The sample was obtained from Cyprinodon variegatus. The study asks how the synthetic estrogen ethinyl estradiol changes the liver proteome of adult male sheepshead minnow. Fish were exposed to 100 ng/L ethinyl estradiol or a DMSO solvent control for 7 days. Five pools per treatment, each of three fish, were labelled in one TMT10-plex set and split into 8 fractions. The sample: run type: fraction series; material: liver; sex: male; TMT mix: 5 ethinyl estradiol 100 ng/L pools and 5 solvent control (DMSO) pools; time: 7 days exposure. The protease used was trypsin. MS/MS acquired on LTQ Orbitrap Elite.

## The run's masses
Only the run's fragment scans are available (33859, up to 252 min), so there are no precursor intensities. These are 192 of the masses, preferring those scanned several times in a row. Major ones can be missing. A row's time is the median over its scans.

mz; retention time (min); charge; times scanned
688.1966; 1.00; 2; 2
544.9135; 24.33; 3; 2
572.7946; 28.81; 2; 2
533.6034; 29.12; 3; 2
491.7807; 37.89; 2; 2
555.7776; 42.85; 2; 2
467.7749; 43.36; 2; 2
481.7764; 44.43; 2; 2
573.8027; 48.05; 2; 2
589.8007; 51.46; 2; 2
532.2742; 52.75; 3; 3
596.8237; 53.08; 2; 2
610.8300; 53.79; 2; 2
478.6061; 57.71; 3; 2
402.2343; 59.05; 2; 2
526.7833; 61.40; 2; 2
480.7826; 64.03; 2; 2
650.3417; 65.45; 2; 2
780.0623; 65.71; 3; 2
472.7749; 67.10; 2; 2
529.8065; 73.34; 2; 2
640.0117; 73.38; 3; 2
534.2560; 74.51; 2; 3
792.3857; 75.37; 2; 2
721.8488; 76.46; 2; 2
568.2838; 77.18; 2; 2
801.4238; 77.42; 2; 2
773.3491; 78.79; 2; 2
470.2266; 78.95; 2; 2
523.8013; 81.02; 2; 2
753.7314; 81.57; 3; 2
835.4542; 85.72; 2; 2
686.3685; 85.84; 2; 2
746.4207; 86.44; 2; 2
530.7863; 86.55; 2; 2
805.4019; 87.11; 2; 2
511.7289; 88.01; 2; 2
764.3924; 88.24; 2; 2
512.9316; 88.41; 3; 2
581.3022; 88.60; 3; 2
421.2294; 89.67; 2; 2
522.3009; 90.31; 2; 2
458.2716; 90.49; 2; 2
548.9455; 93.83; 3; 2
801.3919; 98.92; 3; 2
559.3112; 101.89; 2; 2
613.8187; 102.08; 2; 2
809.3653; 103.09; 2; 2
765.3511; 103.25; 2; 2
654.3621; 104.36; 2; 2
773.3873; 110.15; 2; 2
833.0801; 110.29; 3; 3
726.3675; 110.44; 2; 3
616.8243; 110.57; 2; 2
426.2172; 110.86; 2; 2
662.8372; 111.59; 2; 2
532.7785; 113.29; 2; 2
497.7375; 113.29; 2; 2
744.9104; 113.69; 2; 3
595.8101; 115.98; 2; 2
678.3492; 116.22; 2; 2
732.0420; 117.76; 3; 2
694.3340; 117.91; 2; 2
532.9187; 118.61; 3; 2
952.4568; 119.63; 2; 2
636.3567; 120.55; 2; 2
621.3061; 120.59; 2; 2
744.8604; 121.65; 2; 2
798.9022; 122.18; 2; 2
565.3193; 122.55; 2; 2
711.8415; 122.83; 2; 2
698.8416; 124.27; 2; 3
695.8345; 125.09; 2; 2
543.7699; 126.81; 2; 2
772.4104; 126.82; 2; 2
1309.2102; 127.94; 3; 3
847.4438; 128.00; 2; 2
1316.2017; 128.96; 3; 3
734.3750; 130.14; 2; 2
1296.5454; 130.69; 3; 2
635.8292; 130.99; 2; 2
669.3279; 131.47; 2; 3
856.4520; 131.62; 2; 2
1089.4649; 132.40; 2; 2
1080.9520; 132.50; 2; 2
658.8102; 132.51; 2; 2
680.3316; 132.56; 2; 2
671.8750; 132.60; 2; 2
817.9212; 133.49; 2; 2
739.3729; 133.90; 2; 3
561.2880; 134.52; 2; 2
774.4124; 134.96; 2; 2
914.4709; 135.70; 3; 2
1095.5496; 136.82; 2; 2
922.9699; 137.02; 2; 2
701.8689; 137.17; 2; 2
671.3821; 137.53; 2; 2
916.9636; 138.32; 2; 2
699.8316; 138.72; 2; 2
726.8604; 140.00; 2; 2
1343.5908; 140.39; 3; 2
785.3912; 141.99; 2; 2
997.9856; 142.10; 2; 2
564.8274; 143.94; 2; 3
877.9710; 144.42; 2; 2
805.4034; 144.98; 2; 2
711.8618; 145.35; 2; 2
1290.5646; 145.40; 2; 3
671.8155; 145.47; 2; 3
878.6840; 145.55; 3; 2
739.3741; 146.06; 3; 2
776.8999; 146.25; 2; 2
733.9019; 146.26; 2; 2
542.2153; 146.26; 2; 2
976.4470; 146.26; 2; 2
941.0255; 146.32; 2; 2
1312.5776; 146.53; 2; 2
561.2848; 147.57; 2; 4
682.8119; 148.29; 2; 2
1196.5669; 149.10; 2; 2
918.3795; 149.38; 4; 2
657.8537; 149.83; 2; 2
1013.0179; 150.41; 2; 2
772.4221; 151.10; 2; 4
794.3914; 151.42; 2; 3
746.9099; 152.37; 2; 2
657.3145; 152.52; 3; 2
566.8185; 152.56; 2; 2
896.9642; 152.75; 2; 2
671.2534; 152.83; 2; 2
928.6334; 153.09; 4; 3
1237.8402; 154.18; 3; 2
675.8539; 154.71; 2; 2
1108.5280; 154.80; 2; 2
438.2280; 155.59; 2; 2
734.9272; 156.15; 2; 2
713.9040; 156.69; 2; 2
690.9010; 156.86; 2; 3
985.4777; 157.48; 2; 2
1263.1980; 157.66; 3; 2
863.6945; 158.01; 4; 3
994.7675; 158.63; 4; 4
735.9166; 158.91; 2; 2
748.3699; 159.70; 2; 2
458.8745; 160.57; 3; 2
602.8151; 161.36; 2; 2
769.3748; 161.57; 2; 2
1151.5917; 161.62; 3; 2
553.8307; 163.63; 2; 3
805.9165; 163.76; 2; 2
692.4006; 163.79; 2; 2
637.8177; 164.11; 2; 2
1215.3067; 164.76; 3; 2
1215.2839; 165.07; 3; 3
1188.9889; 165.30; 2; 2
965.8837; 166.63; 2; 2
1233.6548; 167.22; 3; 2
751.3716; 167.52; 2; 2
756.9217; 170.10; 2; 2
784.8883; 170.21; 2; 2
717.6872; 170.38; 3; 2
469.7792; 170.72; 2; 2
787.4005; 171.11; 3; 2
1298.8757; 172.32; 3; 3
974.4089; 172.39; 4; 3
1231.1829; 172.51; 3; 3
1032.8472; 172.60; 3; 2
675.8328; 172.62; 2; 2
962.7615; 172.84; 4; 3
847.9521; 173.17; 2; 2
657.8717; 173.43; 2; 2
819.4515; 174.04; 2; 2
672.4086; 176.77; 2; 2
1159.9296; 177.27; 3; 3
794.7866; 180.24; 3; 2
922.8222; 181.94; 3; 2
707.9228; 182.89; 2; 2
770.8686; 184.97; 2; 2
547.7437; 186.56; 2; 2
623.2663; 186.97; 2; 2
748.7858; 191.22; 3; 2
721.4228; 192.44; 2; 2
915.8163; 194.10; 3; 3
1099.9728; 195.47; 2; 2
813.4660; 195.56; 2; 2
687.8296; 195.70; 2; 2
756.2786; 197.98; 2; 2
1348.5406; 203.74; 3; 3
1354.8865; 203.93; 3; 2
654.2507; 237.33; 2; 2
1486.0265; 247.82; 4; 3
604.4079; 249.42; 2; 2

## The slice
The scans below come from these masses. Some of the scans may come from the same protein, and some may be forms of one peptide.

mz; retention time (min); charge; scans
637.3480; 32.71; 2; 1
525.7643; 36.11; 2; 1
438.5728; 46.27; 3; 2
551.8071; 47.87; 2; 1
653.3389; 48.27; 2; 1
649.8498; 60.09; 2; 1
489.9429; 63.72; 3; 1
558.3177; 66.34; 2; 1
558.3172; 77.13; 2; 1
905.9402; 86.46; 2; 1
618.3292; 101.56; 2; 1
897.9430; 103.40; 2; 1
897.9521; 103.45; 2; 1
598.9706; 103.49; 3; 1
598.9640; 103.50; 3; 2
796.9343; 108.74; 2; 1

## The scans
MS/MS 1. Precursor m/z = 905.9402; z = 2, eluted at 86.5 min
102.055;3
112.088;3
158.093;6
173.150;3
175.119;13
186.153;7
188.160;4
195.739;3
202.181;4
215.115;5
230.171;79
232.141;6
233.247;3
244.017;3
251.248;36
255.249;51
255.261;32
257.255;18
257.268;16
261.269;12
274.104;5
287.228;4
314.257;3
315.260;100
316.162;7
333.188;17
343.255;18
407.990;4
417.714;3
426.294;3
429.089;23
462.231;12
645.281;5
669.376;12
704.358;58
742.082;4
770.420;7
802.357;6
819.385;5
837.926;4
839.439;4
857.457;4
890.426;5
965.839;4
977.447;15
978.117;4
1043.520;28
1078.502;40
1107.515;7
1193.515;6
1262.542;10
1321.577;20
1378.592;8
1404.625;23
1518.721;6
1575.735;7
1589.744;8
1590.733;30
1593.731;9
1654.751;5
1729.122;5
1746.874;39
Best candidate: [+229.1629]-IM[+15.9949]GADTSADLEETGR 99%
Peak labels:
102.055  imm E
112.088  imm R-NH3
158.093  y1-NH3
175.119  y1
215.115  y2-NH3
230.171  whole tag
232.141  y2
274.104  internal SAD
315.260  a1
316.162  y3-NH3
333.188  y3
343.255  b1
426.294  b2-CH4SO
462.231  y4
669.376  b5-CH4SO
704.358  y6
770.420  b6-CH4SO
802.357  y7-NH3
819.385  y7
857.457  b7-CH4SO
890.426  y8
977.447  y9
1043.520  b9-CH4SO
1078.502  y10
1107.515  b9
1321.577  y13
1404.625  y14-CH4SO

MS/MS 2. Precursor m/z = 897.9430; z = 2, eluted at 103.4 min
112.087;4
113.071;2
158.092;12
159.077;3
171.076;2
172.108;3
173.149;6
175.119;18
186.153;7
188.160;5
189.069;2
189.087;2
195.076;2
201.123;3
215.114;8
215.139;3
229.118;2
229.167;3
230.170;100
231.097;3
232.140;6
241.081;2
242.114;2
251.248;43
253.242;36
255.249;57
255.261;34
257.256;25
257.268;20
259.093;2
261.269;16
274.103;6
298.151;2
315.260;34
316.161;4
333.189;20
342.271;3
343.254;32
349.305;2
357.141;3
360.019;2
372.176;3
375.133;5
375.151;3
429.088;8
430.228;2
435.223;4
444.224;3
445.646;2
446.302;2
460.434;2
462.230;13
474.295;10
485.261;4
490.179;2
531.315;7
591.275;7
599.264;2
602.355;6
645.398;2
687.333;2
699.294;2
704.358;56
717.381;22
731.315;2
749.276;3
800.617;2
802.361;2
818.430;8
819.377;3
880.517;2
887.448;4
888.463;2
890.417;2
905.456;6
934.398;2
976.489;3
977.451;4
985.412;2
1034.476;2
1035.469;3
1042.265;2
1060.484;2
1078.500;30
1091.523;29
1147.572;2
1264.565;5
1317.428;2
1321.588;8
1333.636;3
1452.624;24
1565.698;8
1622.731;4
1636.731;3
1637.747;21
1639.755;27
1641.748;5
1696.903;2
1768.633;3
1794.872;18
Against scan 1, this peptide measures about 15.99 Da lighter. Recurring here: scan 1's y3, y4, y6, y7, y8, y9, y10 and y13. Shifted by that mass: that scan's b9 to 1091.523.
Best candidate: [+229.1629]-IMGADTSADLEETGR 99%
Peak labels:
112.087  imm R-NH3
158.092  y1-NH3
159.077  internal SA
171.076  internal TS-H2O
175.119  y1
189.069  internal MG
189.087  internal TS
201.123  internal DL-CO
215.114  y2-NH3
229.118  internal DL
230.170  whole tag
231.097  internal ET
232.140  y2
241.081  internal EE-H2O
259.093  internal EE
274.103  internal SAD
315.260  a1
316.161  y3-NH3
333.189  y3
343.254  b1
372.176  internal LEE
375.133  internal MGAD
375.151  internal ADTS
444.224  y4-H2O
446.302  a2
462.230  y4
474.295  b2
531.315  b3
591.275  y5
602.355  b4
687.333  y6-NH3
704.358  y6
717.381  b5
802.361  y7-NH3
818.430  b6
819.377  y7
887.448  b7-H2O
890.417  y8
905.456  b7
976.489  b8
977.451  y9
1060.484  y10-H2O
1078.500  y10
1091.523  b9
1264.565  y12
1321.588  y13
1333.636  b11
1452.624  y14
1794.872  p

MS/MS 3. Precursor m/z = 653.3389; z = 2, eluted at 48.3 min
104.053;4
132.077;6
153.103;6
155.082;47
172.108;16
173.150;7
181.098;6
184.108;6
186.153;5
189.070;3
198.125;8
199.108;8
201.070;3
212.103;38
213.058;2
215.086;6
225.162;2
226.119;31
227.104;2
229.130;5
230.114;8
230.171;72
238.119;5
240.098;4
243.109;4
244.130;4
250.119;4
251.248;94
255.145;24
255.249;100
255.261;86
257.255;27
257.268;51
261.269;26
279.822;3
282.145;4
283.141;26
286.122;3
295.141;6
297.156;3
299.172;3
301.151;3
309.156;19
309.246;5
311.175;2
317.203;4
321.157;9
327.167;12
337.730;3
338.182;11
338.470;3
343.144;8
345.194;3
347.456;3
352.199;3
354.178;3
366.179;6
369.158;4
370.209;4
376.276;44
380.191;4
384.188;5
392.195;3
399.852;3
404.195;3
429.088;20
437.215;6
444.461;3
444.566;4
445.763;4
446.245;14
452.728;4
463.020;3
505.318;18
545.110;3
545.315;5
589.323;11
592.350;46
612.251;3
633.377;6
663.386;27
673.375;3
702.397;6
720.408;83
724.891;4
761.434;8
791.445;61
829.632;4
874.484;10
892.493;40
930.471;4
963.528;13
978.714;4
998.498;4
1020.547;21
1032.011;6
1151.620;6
Best candidate: MGPGATAGASEK[+229.1629] 99%
Peak labels:
104.053  imm M
189.070  b2
212.103  internal GPG
226.119  internal PGA
230.114  internal GAT
230.171  whole tag
244.130  internal ATA
283.141  internal GPGA
286.122  b3
301.151  internal GATA
327.167  internal PGAT
343.144  b4
376.276  y1
505.318  y2
592.350  y3
663.386  y4
702.397  y5-H2O
720.408  y5
791.445  y6
874.484  y7-H2O
892.493  y7
963.528  y8
1020.547  y9

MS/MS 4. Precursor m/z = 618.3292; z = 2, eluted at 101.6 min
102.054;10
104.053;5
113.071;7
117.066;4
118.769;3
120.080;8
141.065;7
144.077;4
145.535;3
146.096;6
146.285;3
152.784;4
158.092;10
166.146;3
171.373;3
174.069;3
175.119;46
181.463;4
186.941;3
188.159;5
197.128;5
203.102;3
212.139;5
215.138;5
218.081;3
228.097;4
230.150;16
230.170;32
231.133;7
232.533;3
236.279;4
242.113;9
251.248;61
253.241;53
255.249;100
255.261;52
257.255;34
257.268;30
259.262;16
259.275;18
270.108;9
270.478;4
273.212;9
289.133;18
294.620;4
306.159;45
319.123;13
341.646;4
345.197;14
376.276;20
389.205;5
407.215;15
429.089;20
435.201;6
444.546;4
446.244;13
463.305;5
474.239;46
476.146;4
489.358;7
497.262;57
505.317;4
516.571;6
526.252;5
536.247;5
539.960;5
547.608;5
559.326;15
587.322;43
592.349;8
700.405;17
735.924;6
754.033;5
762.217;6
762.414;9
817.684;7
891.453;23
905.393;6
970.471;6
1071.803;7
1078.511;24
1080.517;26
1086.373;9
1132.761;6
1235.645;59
Best candidate: [+229.1629]-DEILTEMR 95%
Peak labels:
102.054  imm E
104.053  imm M
158.092  y1-NH3
175.119  y1
230.170  whole tag
289.133  y2-NH3
306.159  y2
345.197  b1
435.201  y3
446.244  a2
474.239  b2
536.247  y4
559.326  a3
587.322  b3
700.405  b4
762.414  y6
891.453  y7
1235.645  p

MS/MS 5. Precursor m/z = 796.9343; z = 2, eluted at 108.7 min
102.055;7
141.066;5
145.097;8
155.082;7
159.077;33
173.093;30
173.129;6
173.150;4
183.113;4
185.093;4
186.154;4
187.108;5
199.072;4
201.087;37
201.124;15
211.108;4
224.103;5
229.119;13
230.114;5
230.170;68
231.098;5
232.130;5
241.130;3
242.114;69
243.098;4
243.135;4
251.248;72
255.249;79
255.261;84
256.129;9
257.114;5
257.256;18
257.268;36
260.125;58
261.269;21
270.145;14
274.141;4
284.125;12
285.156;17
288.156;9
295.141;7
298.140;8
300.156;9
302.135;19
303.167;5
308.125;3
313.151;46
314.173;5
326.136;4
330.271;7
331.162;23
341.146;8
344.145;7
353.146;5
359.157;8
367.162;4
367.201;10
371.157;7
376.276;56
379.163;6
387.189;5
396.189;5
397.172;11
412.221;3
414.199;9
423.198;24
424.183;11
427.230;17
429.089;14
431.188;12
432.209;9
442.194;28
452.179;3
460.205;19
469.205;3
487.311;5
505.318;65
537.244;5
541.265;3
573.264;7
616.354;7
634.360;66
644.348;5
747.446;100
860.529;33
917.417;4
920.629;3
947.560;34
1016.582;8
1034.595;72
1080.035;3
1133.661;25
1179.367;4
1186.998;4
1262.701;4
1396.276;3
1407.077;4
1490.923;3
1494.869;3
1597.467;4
Best candidate: TGTAEVSSILEEK[+229.1629] 99%
Peak labels:
102.055  imm E
141.066  b2-H2O
145.097  internal TA-CO
155.082  internal TA-H2O
159.077  b2
173.093  internal TA
173.129  internal SI-CO
183.113  internal SI-H2O
187.108  internal VS
201.087  internal AE
201.124  internal SI
211.108  internal EV-H2O
229.119  internal EV
230.114  internal GTA
230.170  whole tag
232.130  a3
242.114  b3-H2O
243.135  internal LE
256.129  internal VSS-H2O
260.125  b3
270.145  internal SSI-H2O
274.141  internal VSS
284.125  internal TAE-H2O
288.156  internal SSI
300.156  internal AEV
302.135  internal TAE
303.167  a4
313.151  b4-H2O
331.162  b4
359.157  internal GTAE
376.276  y1
387.189  internal AEVS
432.209  a5
442.194  b5-H2O
460.205  b5
487.311  y2-H2O
505.318  y2
541.265  b6-H2O
616.354  y3-H2O
634.360  y3
747.446  y4
860.529  y5
947.560  y6
1016.582  y7-H2O
1034.595  y7
1133.661  y8
1262.701  y9

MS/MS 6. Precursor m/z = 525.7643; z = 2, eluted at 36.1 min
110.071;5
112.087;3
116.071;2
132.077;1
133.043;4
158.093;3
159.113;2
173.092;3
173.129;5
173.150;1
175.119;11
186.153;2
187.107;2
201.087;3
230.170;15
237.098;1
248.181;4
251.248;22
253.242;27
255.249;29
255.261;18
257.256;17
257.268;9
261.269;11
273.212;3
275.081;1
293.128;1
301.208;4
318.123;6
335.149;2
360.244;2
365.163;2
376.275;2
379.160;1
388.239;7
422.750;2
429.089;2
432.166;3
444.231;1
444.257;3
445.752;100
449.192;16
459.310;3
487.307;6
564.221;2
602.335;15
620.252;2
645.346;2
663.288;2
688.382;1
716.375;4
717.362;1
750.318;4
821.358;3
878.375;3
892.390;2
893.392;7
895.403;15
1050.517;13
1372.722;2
Best candidate: [+229.1629]-ASVDNC[+57.0215]R 99%
Peak labels:
112.087  imm R-NH3
133.043  imm C(cam)
158.093  y1-NH3
175.119  y1
230.170  whole tag
273.212  a1
301.208  b1
318.123  y2-NH3
335.149  y2
360.244  a2
388.239  b2
432.166  y3-NH3
449.192  y3
459.310  a3
487.307  b3
564.221  y4
602.335  b4
663.288  y5
688.382  a5
716.375  b5
750.318  y6
1050.517  p

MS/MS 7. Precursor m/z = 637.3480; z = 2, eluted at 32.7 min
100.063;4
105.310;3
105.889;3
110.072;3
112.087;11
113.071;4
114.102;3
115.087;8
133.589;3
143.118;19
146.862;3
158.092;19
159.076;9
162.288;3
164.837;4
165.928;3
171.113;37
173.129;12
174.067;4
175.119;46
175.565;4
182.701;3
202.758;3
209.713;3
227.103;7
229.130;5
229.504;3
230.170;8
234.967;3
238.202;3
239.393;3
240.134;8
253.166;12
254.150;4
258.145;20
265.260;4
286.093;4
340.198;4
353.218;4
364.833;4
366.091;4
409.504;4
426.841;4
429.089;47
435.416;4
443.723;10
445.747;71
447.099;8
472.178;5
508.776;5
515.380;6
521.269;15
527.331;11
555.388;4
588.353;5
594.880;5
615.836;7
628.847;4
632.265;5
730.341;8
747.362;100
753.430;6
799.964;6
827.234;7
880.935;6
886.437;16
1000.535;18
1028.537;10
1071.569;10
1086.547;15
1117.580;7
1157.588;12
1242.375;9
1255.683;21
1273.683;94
Best candidate: VASIRPETSSAR 99%
Peak labels:
112.087  imm R-NH3
143.118  a2
158.092  y1-NH3
159.076  internal AS
171.113  b2
175.119  y1
227.103  internal PE
229.130  y2-NH3
240.134  b3-H2O
258.145  b3
353.218  b4-H2O
443.723  y8-NH3^2
508.776  y9^2
521.269  y5
527.331  b5
730.341  y7-NH3
747.362  y7
753.430  b7
886.437  y8-NH3
1000.535  a10
1028.537  b10
1086.547  y10-NH3
1157.588  y11-NH3
1273.683  p

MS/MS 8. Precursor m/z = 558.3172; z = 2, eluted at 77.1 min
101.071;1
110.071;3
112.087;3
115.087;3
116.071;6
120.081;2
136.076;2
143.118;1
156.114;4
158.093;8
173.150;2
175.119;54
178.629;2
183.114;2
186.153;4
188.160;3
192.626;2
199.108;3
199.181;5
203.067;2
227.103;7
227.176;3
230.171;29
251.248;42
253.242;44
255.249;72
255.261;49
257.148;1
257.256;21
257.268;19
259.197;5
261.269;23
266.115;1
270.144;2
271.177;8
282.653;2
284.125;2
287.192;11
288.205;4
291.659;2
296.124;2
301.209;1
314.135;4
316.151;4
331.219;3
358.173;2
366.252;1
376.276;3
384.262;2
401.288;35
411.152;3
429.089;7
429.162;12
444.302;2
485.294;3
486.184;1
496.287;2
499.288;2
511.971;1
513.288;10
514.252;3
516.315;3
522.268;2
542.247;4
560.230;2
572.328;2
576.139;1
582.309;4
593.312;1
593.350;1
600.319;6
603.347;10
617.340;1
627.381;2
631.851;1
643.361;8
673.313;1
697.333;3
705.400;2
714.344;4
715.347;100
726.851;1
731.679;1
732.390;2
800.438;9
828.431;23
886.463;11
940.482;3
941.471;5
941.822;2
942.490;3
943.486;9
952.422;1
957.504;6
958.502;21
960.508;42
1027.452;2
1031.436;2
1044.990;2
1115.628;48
Best candidate: [+229.1629]-GPESDLIR 99%
Peak labels:
112.087  imm R-NH3
158.093  y1-NH3
175.119  y1
230.171  whole tag
259.197  a1
271.177  y2-NH3
287.192  b1
288.205  y2
296.124  internal PES-H2O
314.135  internal PES
316.151  internal SDL
384.262  y3-NH3
401.288  y3
429.162  internal PESD
485.294  a3
499.288  y4-NH3
513.288  b3
516.315  y4
542.247  internal PESDL
572.328  a4
582.309  b4-H2O
600.319  b4
603.347  y5
697.333  b5-H2O
715.347  b5
732.390  y6
800.438  a6
828.431  b6
1115.628  p

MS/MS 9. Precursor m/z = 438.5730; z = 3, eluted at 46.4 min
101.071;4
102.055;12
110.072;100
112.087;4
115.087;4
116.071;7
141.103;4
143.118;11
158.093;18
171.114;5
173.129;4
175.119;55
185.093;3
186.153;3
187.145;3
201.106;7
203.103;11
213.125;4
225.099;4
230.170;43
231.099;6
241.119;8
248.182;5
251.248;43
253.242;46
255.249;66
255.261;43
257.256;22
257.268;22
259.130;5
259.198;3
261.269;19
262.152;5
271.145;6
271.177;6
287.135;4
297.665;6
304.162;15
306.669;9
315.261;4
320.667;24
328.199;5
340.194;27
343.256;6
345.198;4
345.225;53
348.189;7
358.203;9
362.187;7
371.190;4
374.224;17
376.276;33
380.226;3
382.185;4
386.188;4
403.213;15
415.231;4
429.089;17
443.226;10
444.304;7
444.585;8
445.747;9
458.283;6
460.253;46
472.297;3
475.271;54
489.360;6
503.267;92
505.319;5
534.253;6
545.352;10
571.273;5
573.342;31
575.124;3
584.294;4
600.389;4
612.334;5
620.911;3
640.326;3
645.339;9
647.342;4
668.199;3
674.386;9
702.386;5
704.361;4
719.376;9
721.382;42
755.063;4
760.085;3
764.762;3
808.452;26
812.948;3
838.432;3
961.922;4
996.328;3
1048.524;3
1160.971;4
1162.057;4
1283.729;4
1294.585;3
Best candidate: [+229.1629]-GSEHTIN[+0.9840]GIR 99%
Peak labels:
102.055  imm E
110.072  imm H
112.087  imm R-NH3
158.093  y1-NH3
175.119  y1
230.170  whole tag
259.198  a1
271.177  y2-NH3
320.667  b4^2
328.199  y3-NH3
345.225  y3
362.187  b5-H2O^2
371.190  b5^2
374.224  b2
443.226  y4-NH3
460.253  y4
475.271  a3
503.267  b3
573.342  y5
612.334  a4
640.326  b4
674.386  y6

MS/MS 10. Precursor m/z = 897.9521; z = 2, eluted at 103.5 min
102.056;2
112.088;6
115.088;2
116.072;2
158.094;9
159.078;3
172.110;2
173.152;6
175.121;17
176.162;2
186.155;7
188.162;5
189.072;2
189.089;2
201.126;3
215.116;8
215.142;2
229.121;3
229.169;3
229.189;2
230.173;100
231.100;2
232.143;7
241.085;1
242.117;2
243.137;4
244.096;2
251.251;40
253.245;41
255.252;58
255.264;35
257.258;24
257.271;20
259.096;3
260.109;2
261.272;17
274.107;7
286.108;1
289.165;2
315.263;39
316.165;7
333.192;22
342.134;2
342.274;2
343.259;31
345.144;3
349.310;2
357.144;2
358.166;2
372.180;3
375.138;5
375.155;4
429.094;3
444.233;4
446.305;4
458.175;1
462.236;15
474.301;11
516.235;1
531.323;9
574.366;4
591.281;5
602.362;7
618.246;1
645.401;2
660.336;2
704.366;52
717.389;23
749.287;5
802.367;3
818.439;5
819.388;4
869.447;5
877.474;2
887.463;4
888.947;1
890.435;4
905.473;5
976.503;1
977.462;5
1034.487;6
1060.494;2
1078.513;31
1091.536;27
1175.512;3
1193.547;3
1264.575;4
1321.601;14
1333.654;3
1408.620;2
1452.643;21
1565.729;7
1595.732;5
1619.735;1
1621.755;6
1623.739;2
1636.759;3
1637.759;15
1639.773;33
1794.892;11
Same precursor as scan 2 and at about the same time. Shared peaks include that scan's y6, y7, y8, y9, y10, y12, y13 and y14.
Best candidate: [+229.1629]-IMGADTSADLEETGR 90%
Peak labels:
102.056  imm E
112.088  imm R-NH3
158.094  y1-NH3
159.078  internal SA
175.121  y1
189.072  internal MG
189.089  internal TS
201.126  internal DL-CO
215.116  y2-NH3
215.142  internal LE-CO
229.121  internal DL
230.173  whole tag
231.100  internal ET
232.143  y2
241.085  internal EE-H2O
243.137  internal LE
244.096  internal GAD
259.096  internal EE
260.109  internal MGA
274.107  internal SAD
315.263  a1
316.165  y3-NH3
333.192  y3
343.259  b1
345.144  internal GADT
358.166  internal DLE
372.180  internal LEE
375.138  internal MGAD
375.155  internal ADTS
446.305  a2
462.236  y4
474.301  b2
531.323  b3
574.366  a4
591.281  y5
602.362  b4
704.366  y6
717.389  b5
802.367  y7-NH3
818.439  b6
819.388  y7
877.474  a7
887.463  b7-H2O
888.947  p-H2O^2
890.435  y8
905.473  b7
976.503  b8
977.462  y9
1060.494  y10-H2O
1078.513  y10
1091.536  b9
1193.547  y11
1264.575  y12
1321.601  y13
1452.643  y14
1794.892  p

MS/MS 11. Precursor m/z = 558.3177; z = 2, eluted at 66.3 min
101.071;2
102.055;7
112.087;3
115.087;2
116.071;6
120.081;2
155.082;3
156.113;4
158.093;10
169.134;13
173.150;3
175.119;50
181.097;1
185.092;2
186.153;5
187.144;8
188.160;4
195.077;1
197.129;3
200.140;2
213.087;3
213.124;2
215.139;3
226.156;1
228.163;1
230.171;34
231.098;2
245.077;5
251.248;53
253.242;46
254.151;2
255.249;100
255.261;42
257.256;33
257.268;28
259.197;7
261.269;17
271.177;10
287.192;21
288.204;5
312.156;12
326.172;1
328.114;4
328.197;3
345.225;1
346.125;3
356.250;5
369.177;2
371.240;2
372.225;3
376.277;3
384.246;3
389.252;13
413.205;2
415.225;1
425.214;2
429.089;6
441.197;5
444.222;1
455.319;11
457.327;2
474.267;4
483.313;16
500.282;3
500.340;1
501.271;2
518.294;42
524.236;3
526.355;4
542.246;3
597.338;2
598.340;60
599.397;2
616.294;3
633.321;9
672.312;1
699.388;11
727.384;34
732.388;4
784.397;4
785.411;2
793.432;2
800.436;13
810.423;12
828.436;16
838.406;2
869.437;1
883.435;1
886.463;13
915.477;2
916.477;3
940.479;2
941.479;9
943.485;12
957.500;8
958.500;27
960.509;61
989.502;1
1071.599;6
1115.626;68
Best candidate: [+229.1629]-GPVDETIR 99%
Peak labels:
102.055  imm E
112.087  imm R-NH3
158.093  y1-NH3
175.119  y1
230.171  whole tag
259.197  a1
271.177  y2-NH3
287.192  b1
288.204  y2
312.156  internal PVD
328.114  internal DET-H2O
346.125  internal DET
356.250  a2
371.240  y3-H2O
372.225  y3-NH3
384.246  b2
389.252  y3
415.225  y7^2
441.197  internal PVDE
455.319  a3
483.313  b3
500.282  y4-H2O
501.271  y4-NH3
518.294  y4
542.246  internal PVDET
598.340  b4
616.294  y5-NH3
633.321  y5
699.388  a5
727.384  b5
732.388  y6
800.436  a6
810.423  b6-H2O
828.436  b6
1115.626  p

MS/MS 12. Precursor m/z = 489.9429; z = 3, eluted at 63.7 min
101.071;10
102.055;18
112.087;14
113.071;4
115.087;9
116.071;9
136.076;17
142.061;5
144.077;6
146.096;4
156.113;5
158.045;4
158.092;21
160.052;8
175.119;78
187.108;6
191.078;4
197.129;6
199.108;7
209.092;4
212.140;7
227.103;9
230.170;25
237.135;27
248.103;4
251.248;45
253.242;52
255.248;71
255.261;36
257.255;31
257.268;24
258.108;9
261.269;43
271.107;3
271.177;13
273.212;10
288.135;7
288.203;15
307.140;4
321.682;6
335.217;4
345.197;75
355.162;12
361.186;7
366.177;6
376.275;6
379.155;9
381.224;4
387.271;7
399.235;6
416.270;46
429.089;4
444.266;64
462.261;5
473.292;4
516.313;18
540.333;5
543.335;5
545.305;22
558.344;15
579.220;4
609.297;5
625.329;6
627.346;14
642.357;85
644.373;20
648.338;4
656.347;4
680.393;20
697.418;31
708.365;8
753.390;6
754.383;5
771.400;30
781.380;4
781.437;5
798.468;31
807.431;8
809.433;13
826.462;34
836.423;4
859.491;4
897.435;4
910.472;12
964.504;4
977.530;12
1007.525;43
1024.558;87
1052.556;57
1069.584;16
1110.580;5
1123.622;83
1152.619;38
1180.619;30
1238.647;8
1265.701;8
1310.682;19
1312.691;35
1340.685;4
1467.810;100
Best candidate: [+229.1629]-DVPREPEQLR 99%
Peak labels:
101.071  imm Q
102.055  imm E
112.087  imm R-NH3
158.092  y1-NH3
175.119  y1
197.129  internal VP
199.108  internal EP-CO
209.092  internal EP-H2O
227.103  internal EP
230.170  whole tag
258.108  internal EQ
271.177  y2-NH3
288.203  y2
321.682  y5^2
345.197  b1
355.162  internal PEQ
399.235  y3-NH3
416.270  a2
444.266  b2
462.261  b6^2
545.305  y4
609.297  internal PREPE
625.329  y5-NH3
642.357  y5
680.393  b4-NH3
697.418  b4
753.390  y6-H2O
771.400  y6
798.468  a5
809.433  b5-NH3
826.462  b5
910.472  y7-NH3
1007.525  y8-NH3
1024.558  y8
1052.556  b7
1123.622  y9
1152.619  a8
1180.619  b8
1467.810  p

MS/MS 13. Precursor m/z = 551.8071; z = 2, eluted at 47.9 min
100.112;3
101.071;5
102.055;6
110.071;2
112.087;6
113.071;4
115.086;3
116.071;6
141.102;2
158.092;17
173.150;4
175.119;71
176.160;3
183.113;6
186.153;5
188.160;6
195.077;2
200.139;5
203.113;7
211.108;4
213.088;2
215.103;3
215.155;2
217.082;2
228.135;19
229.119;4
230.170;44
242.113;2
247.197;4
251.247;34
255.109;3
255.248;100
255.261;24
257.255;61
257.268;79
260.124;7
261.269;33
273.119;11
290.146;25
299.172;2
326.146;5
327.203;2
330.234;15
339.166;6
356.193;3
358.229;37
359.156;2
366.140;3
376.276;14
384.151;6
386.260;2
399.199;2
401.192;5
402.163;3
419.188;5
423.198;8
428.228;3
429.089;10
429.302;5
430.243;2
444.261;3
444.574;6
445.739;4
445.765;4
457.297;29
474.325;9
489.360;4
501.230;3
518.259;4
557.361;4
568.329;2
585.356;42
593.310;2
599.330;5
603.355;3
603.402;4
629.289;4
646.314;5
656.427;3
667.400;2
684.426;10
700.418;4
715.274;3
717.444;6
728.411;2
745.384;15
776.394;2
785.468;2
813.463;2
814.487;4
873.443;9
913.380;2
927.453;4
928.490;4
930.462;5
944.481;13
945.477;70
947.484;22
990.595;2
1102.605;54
Best candidate: [+229.1629]-QVQVEDR 90%
Peak labels:
101.071  imm Q
102.055  imm E
112.087  imm R-NH3
158.092  y1-NH3
175.119  y1
230.170  whole tag
273.119  y2-NH3
290.146  y2
327.203  internal VQV
330.234  a1
358.229  b1
402.163  y3-NH3
419.188  y3
429.302  a2
457.297  b2
501.230  y4-NH3
518.259  y4
557.361  a3
568.329  b3-NH3
585.356  b3
629.289  y5-NH3
646.314  y5
656.427  a4
667.400  b4-NH3
684.426  b4
745.384  y6
785.468  a5
813.463  b5
928.490  b6
1102.605  p

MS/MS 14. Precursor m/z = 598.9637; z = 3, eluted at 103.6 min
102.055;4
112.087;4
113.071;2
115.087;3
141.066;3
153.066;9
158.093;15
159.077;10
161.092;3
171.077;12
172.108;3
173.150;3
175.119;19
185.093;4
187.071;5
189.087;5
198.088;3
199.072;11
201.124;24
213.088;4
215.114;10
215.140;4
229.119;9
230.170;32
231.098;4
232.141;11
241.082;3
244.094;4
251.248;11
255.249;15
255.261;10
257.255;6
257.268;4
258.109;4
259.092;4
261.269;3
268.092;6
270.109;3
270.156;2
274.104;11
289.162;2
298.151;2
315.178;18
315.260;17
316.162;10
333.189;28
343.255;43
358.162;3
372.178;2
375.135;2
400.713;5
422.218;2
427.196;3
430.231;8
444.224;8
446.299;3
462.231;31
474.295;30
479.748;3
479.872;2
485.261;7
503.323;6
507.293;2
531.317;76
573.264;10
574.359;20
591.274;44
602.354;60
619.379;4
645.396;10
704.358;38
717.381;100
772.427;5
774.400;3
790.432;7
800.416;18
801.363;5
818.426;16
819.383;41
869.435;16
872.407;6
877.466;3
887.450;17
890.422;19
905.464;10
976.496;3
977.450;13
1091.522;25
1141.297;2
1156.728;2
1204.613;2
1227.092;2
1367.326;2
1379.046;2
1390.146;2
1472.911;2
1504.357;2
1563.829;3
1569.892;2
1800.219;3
Same neutral mass as scan 2, at another charge and at about the same time. Recurring here: that scan's y2, y3, y4, y5, y6, y7, y8 and y9.
Best candidate: [+229.1629]-IMGADTSADLEETGR 99%
Peak labels:
102.055  imm E
112.087  imm R-NH3
141.066  internal SA-H2O
158.093  y1-NH3
159.077  internal SA
161.092  internal TS-CO
171.077  internal TS-H2O
175.119  y1
187.071  internal AD
189.087  internal TS
201.124  internal DL-CO
213.088  internal ET-H2O
215.114  y2-NH3
229.119  internal DL
230.170  whole tag
231.098  internal ET
232.141  y2
241.082  internal EE-H2O
244.094  internal GAD
259.092  internal EE
274.104  internal SAD
315.178  y3-H2O
315.260  a1
316.162  y3-NH3
333.189  y3
343.255  b1
358.162  internal DLE
372.178  internal LEE
375.135  internal MGAD
444.224  y4-H2O
446.299  a2
462.231  y4
474.295  b2
503.323  a3
531.317  b3
573.264  y5-H2O
574.359  a4
591.274  y5
602.354  b4
704.358  y6
717.381  b5
790.432  a6
800.416  b6-H2O
818.426  b6
819.383  y7
872.407  y8-H2O
877.466  a7
887.450  b7-H2O
890.422  y8
905.464  b7
976.496  b8
977.450  y9
1091.522  b9
1204.613  b10

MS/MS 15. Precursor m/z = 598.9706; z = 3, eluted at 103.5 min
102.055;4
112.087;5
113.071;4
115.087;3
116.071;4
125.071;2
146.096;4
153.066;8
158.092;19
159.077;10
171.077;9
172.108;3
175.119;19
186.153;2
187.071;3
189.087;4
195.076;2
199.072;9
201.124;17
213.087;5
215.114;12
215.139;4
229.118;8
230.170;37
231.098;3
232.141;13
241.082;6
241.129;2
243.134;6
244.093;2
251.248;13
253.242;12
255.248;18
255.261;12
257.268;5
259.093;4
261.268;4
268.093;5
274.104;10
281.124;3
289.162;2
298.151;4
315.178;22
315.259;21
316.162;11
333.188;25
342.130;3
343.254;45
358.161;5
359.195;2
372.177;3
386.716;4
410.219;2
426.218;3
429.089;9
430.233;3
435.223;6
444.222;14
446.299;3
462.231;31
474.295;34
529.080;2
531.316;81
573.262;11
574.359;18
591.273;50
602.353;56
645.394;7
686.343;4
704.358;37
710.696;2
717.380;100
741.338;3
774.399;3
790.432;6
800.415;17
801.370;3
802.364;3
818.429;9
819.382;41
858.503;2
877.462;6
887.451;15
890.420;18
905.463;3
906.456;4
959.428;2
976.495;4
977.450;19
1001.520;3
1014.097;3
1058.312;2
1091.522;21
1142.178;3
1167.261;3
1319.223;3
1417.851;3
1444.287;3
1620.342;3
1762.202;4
The same neutral mass as scan 10, at another charge and at about the same time. Recurring here: that scan's y2, y3, y4, y5, y6, y7, y8 and y9.
Best candidate: [+229.1629]-IMGADTSADLEETGR 90%
Peak labels:
102.055  imm E
112.087  imm R-NH3
158.092  y1-NH3
159.077  internal SA
171.077  internal TS-H2O
175.119  y1
187.071  internal AD
189.087  internal TS
201.124  internal DL-CO
213.087  internal ET-H2O
215.114  y2-NH3
215.139  internal LE-CO
229.118  internal DL
230.170  whole tag
231.098  internal ET
232.141  y2
241.082  internal EE-H2O
243.134  internal LE
244.093  internal GAD
259.093  internal EE
274.104  internal SAD
315.178  y3-H2O
315.259  a1
316.162  y3-NH3
333.188  y3
343.254  b1
358.161  internal DLE
372.177  internal LEE
444.222  y4-H2O
446.299  a2
462.231  y4
474.295  b2
531.316  b3
573.262  y5-H2O
574.359  a4
591.273  y5
602.353  b4
686.343  y6-H2O
704.358  y6
717.380  b5
790.432  a6
800.415  b6-H2O
801.370  y7-H2O
802.364  y7-NH3
818.429  b6
819.382  y7
877.462  a7
887.451  b7-H2O
890.420  y8
905.463  b7
976.495  b8
977.450  y9
1091.522  b9

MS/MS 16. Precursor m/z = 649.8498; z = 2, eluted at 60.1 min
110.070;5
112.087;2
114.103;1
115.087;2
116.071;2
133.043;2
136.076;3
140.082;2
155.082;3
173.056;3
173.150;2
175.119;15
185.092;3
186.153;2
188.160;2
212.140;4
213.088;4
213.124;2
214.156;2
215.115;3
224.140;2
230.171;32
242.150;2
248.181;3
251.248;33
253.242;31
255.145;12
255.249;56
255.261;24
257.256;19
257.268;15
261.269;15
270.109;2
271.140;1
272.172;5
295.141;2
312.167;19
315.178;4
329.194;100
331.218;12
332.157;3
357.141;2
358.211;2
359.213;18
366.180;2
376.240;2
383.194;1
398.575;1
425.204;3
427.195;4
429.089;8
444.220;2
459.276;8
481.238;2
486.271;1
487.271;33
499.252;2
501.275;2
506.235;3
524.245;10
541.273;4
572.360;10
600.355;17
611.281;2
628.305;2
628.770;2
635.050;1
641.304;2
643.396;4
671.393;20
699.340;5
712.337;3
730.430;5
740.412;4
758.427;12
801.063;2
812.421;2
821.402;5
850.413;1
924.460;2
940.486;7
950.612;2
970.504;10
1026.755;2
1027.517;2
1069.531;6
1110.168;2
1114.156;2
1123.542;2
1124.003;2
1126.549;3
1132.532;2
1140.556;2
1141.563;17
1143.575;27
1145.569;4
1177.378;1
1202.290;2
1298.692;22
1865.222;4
Best candidate: [+229.1629]-EQIASPDGPR 99%
Peak labels:
112.087  imm R-NH3
155.082  internal GP
173.056  internal DG
175.119  y1
185.092  internal SP
213.088  internal PD
214.156  internal QI-CO
230.171  whole tag
242.150  internal QI
255.145  y2-NH3
270.109  internal PDG
271.140  y5^2
272.172  y2
312.167  y3-NH3
329.194  y3
331.218  a1
357.141  internal SPDG
359.213  b1
427.195  y4-NH3
444.220  y4
459.276  a2
487.271  b2
524.245  y5-NH3
541.273  y5
572.360  a3
600.355  b3
611.281  y6-NH3
628.305  y6
643.396  a4
671.393  b4
699.340  y7
730.430  a5
740.412  b5-H2O
758.427  b5
812.421  y8
940.486  y9
970.504  b7
1027.517  b8
1298.692  p

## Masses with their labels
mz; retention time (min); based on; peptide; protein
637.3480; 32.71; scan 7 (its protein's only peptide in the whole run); VASIRPETSSAR; Acyl-CoA dehydrogenase long chain (A0A3Q2E541) (rests on one peptide)
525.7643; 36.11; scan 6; [+229.1629]-ASVDNC[+57.0215]R; APOBEC1 complementation factor (A0A3Q2CSH6)
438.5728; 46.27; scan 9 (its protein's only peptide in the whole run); [+229.1629]-GSEHTIN[+0.9840]GIR; Carbonic anhydrase (A0A3Q2EHU9) (rests on one peptide)
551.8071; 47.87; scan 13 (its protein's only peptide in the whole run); [+229.1629]-QVQVEDR; Cytochrome P450 2K1-like (A0A3Q2EFV6) (rests on one peptide)
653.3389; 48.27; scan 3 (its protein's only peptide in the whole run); MGPGATAGASEK[+229.1629]; RAB1A, member RAS oncogene family a (A0A3Q2EJ42) (rests on one peptide)
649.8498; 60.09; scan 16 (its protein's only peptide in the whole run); [+229.1629]-EQIASPDGPR; Gap junction protein (A0A3Q2EJ10) (rests on one peptide)
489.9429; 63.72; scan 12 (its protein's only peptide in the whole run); [+229.1629]-DVPREPEQLR; Heterogeneous nuclear ribonucleoprotein A1a (A0A3Q2CX48) (rests on one peptide)
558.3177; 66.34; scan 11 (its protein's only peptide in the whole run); [+229.1629]-GPVDETIR; GMPR (rests on one peptide)
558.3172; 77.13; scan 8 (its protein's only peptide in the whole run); [+229.1629]-GPESDLIR; Scavenger receptor class B, member 2c (A0A3Q2CKP0) (rests on one peptide)
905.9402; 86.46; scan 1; [+229.1629]-IM[+15.9949]GADTSADLEETGR; ATP synthase subunit alpha (A0A3Q2G3Z7)
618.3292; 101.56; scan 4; [+229.1629]-DEILTEMR; APOBEC1 complementation factor (A0A3Q2CSH6)
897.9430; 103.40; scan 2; [+229.1629]-IMGADTSADLEETGR; ATP synthase subunit alpha (A0A3Q2G3Z7)
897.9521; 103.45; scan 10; [+229.1629]-IMGADTSADLEETGR; ATP synthase subunit alpha (A0A3Q2G3Z7)
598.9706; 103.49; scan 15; [+229.1629]-IMGADTSADLEETGR; ATP synthase subunit alpha (A0A3Q2G3Z7)
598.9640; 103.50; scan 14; [+229.1629]-IMGADTSADLEETGR; ATP synthase subunit alpha (A0A3Q2G3Z7)
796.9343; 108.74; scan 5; TGTAEVSSILEEK[+229.1629]; ATP synthase subunit alpha (A0A3Q2G3Z7)

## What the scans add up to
- Scans 1, 2, 5, 10, 14 and 15: 2 peptides of ATP synthase subunit alpha (A0A3Q2G3Z7). These scans cover residues 45-72 of its 551 residues.
- Scans 4 and 6: 2 peptides of APOBEC1 complementation factor (A0A3Q2CSH6). These scans cover residues 132-138 and 151-158 of its 602 residues.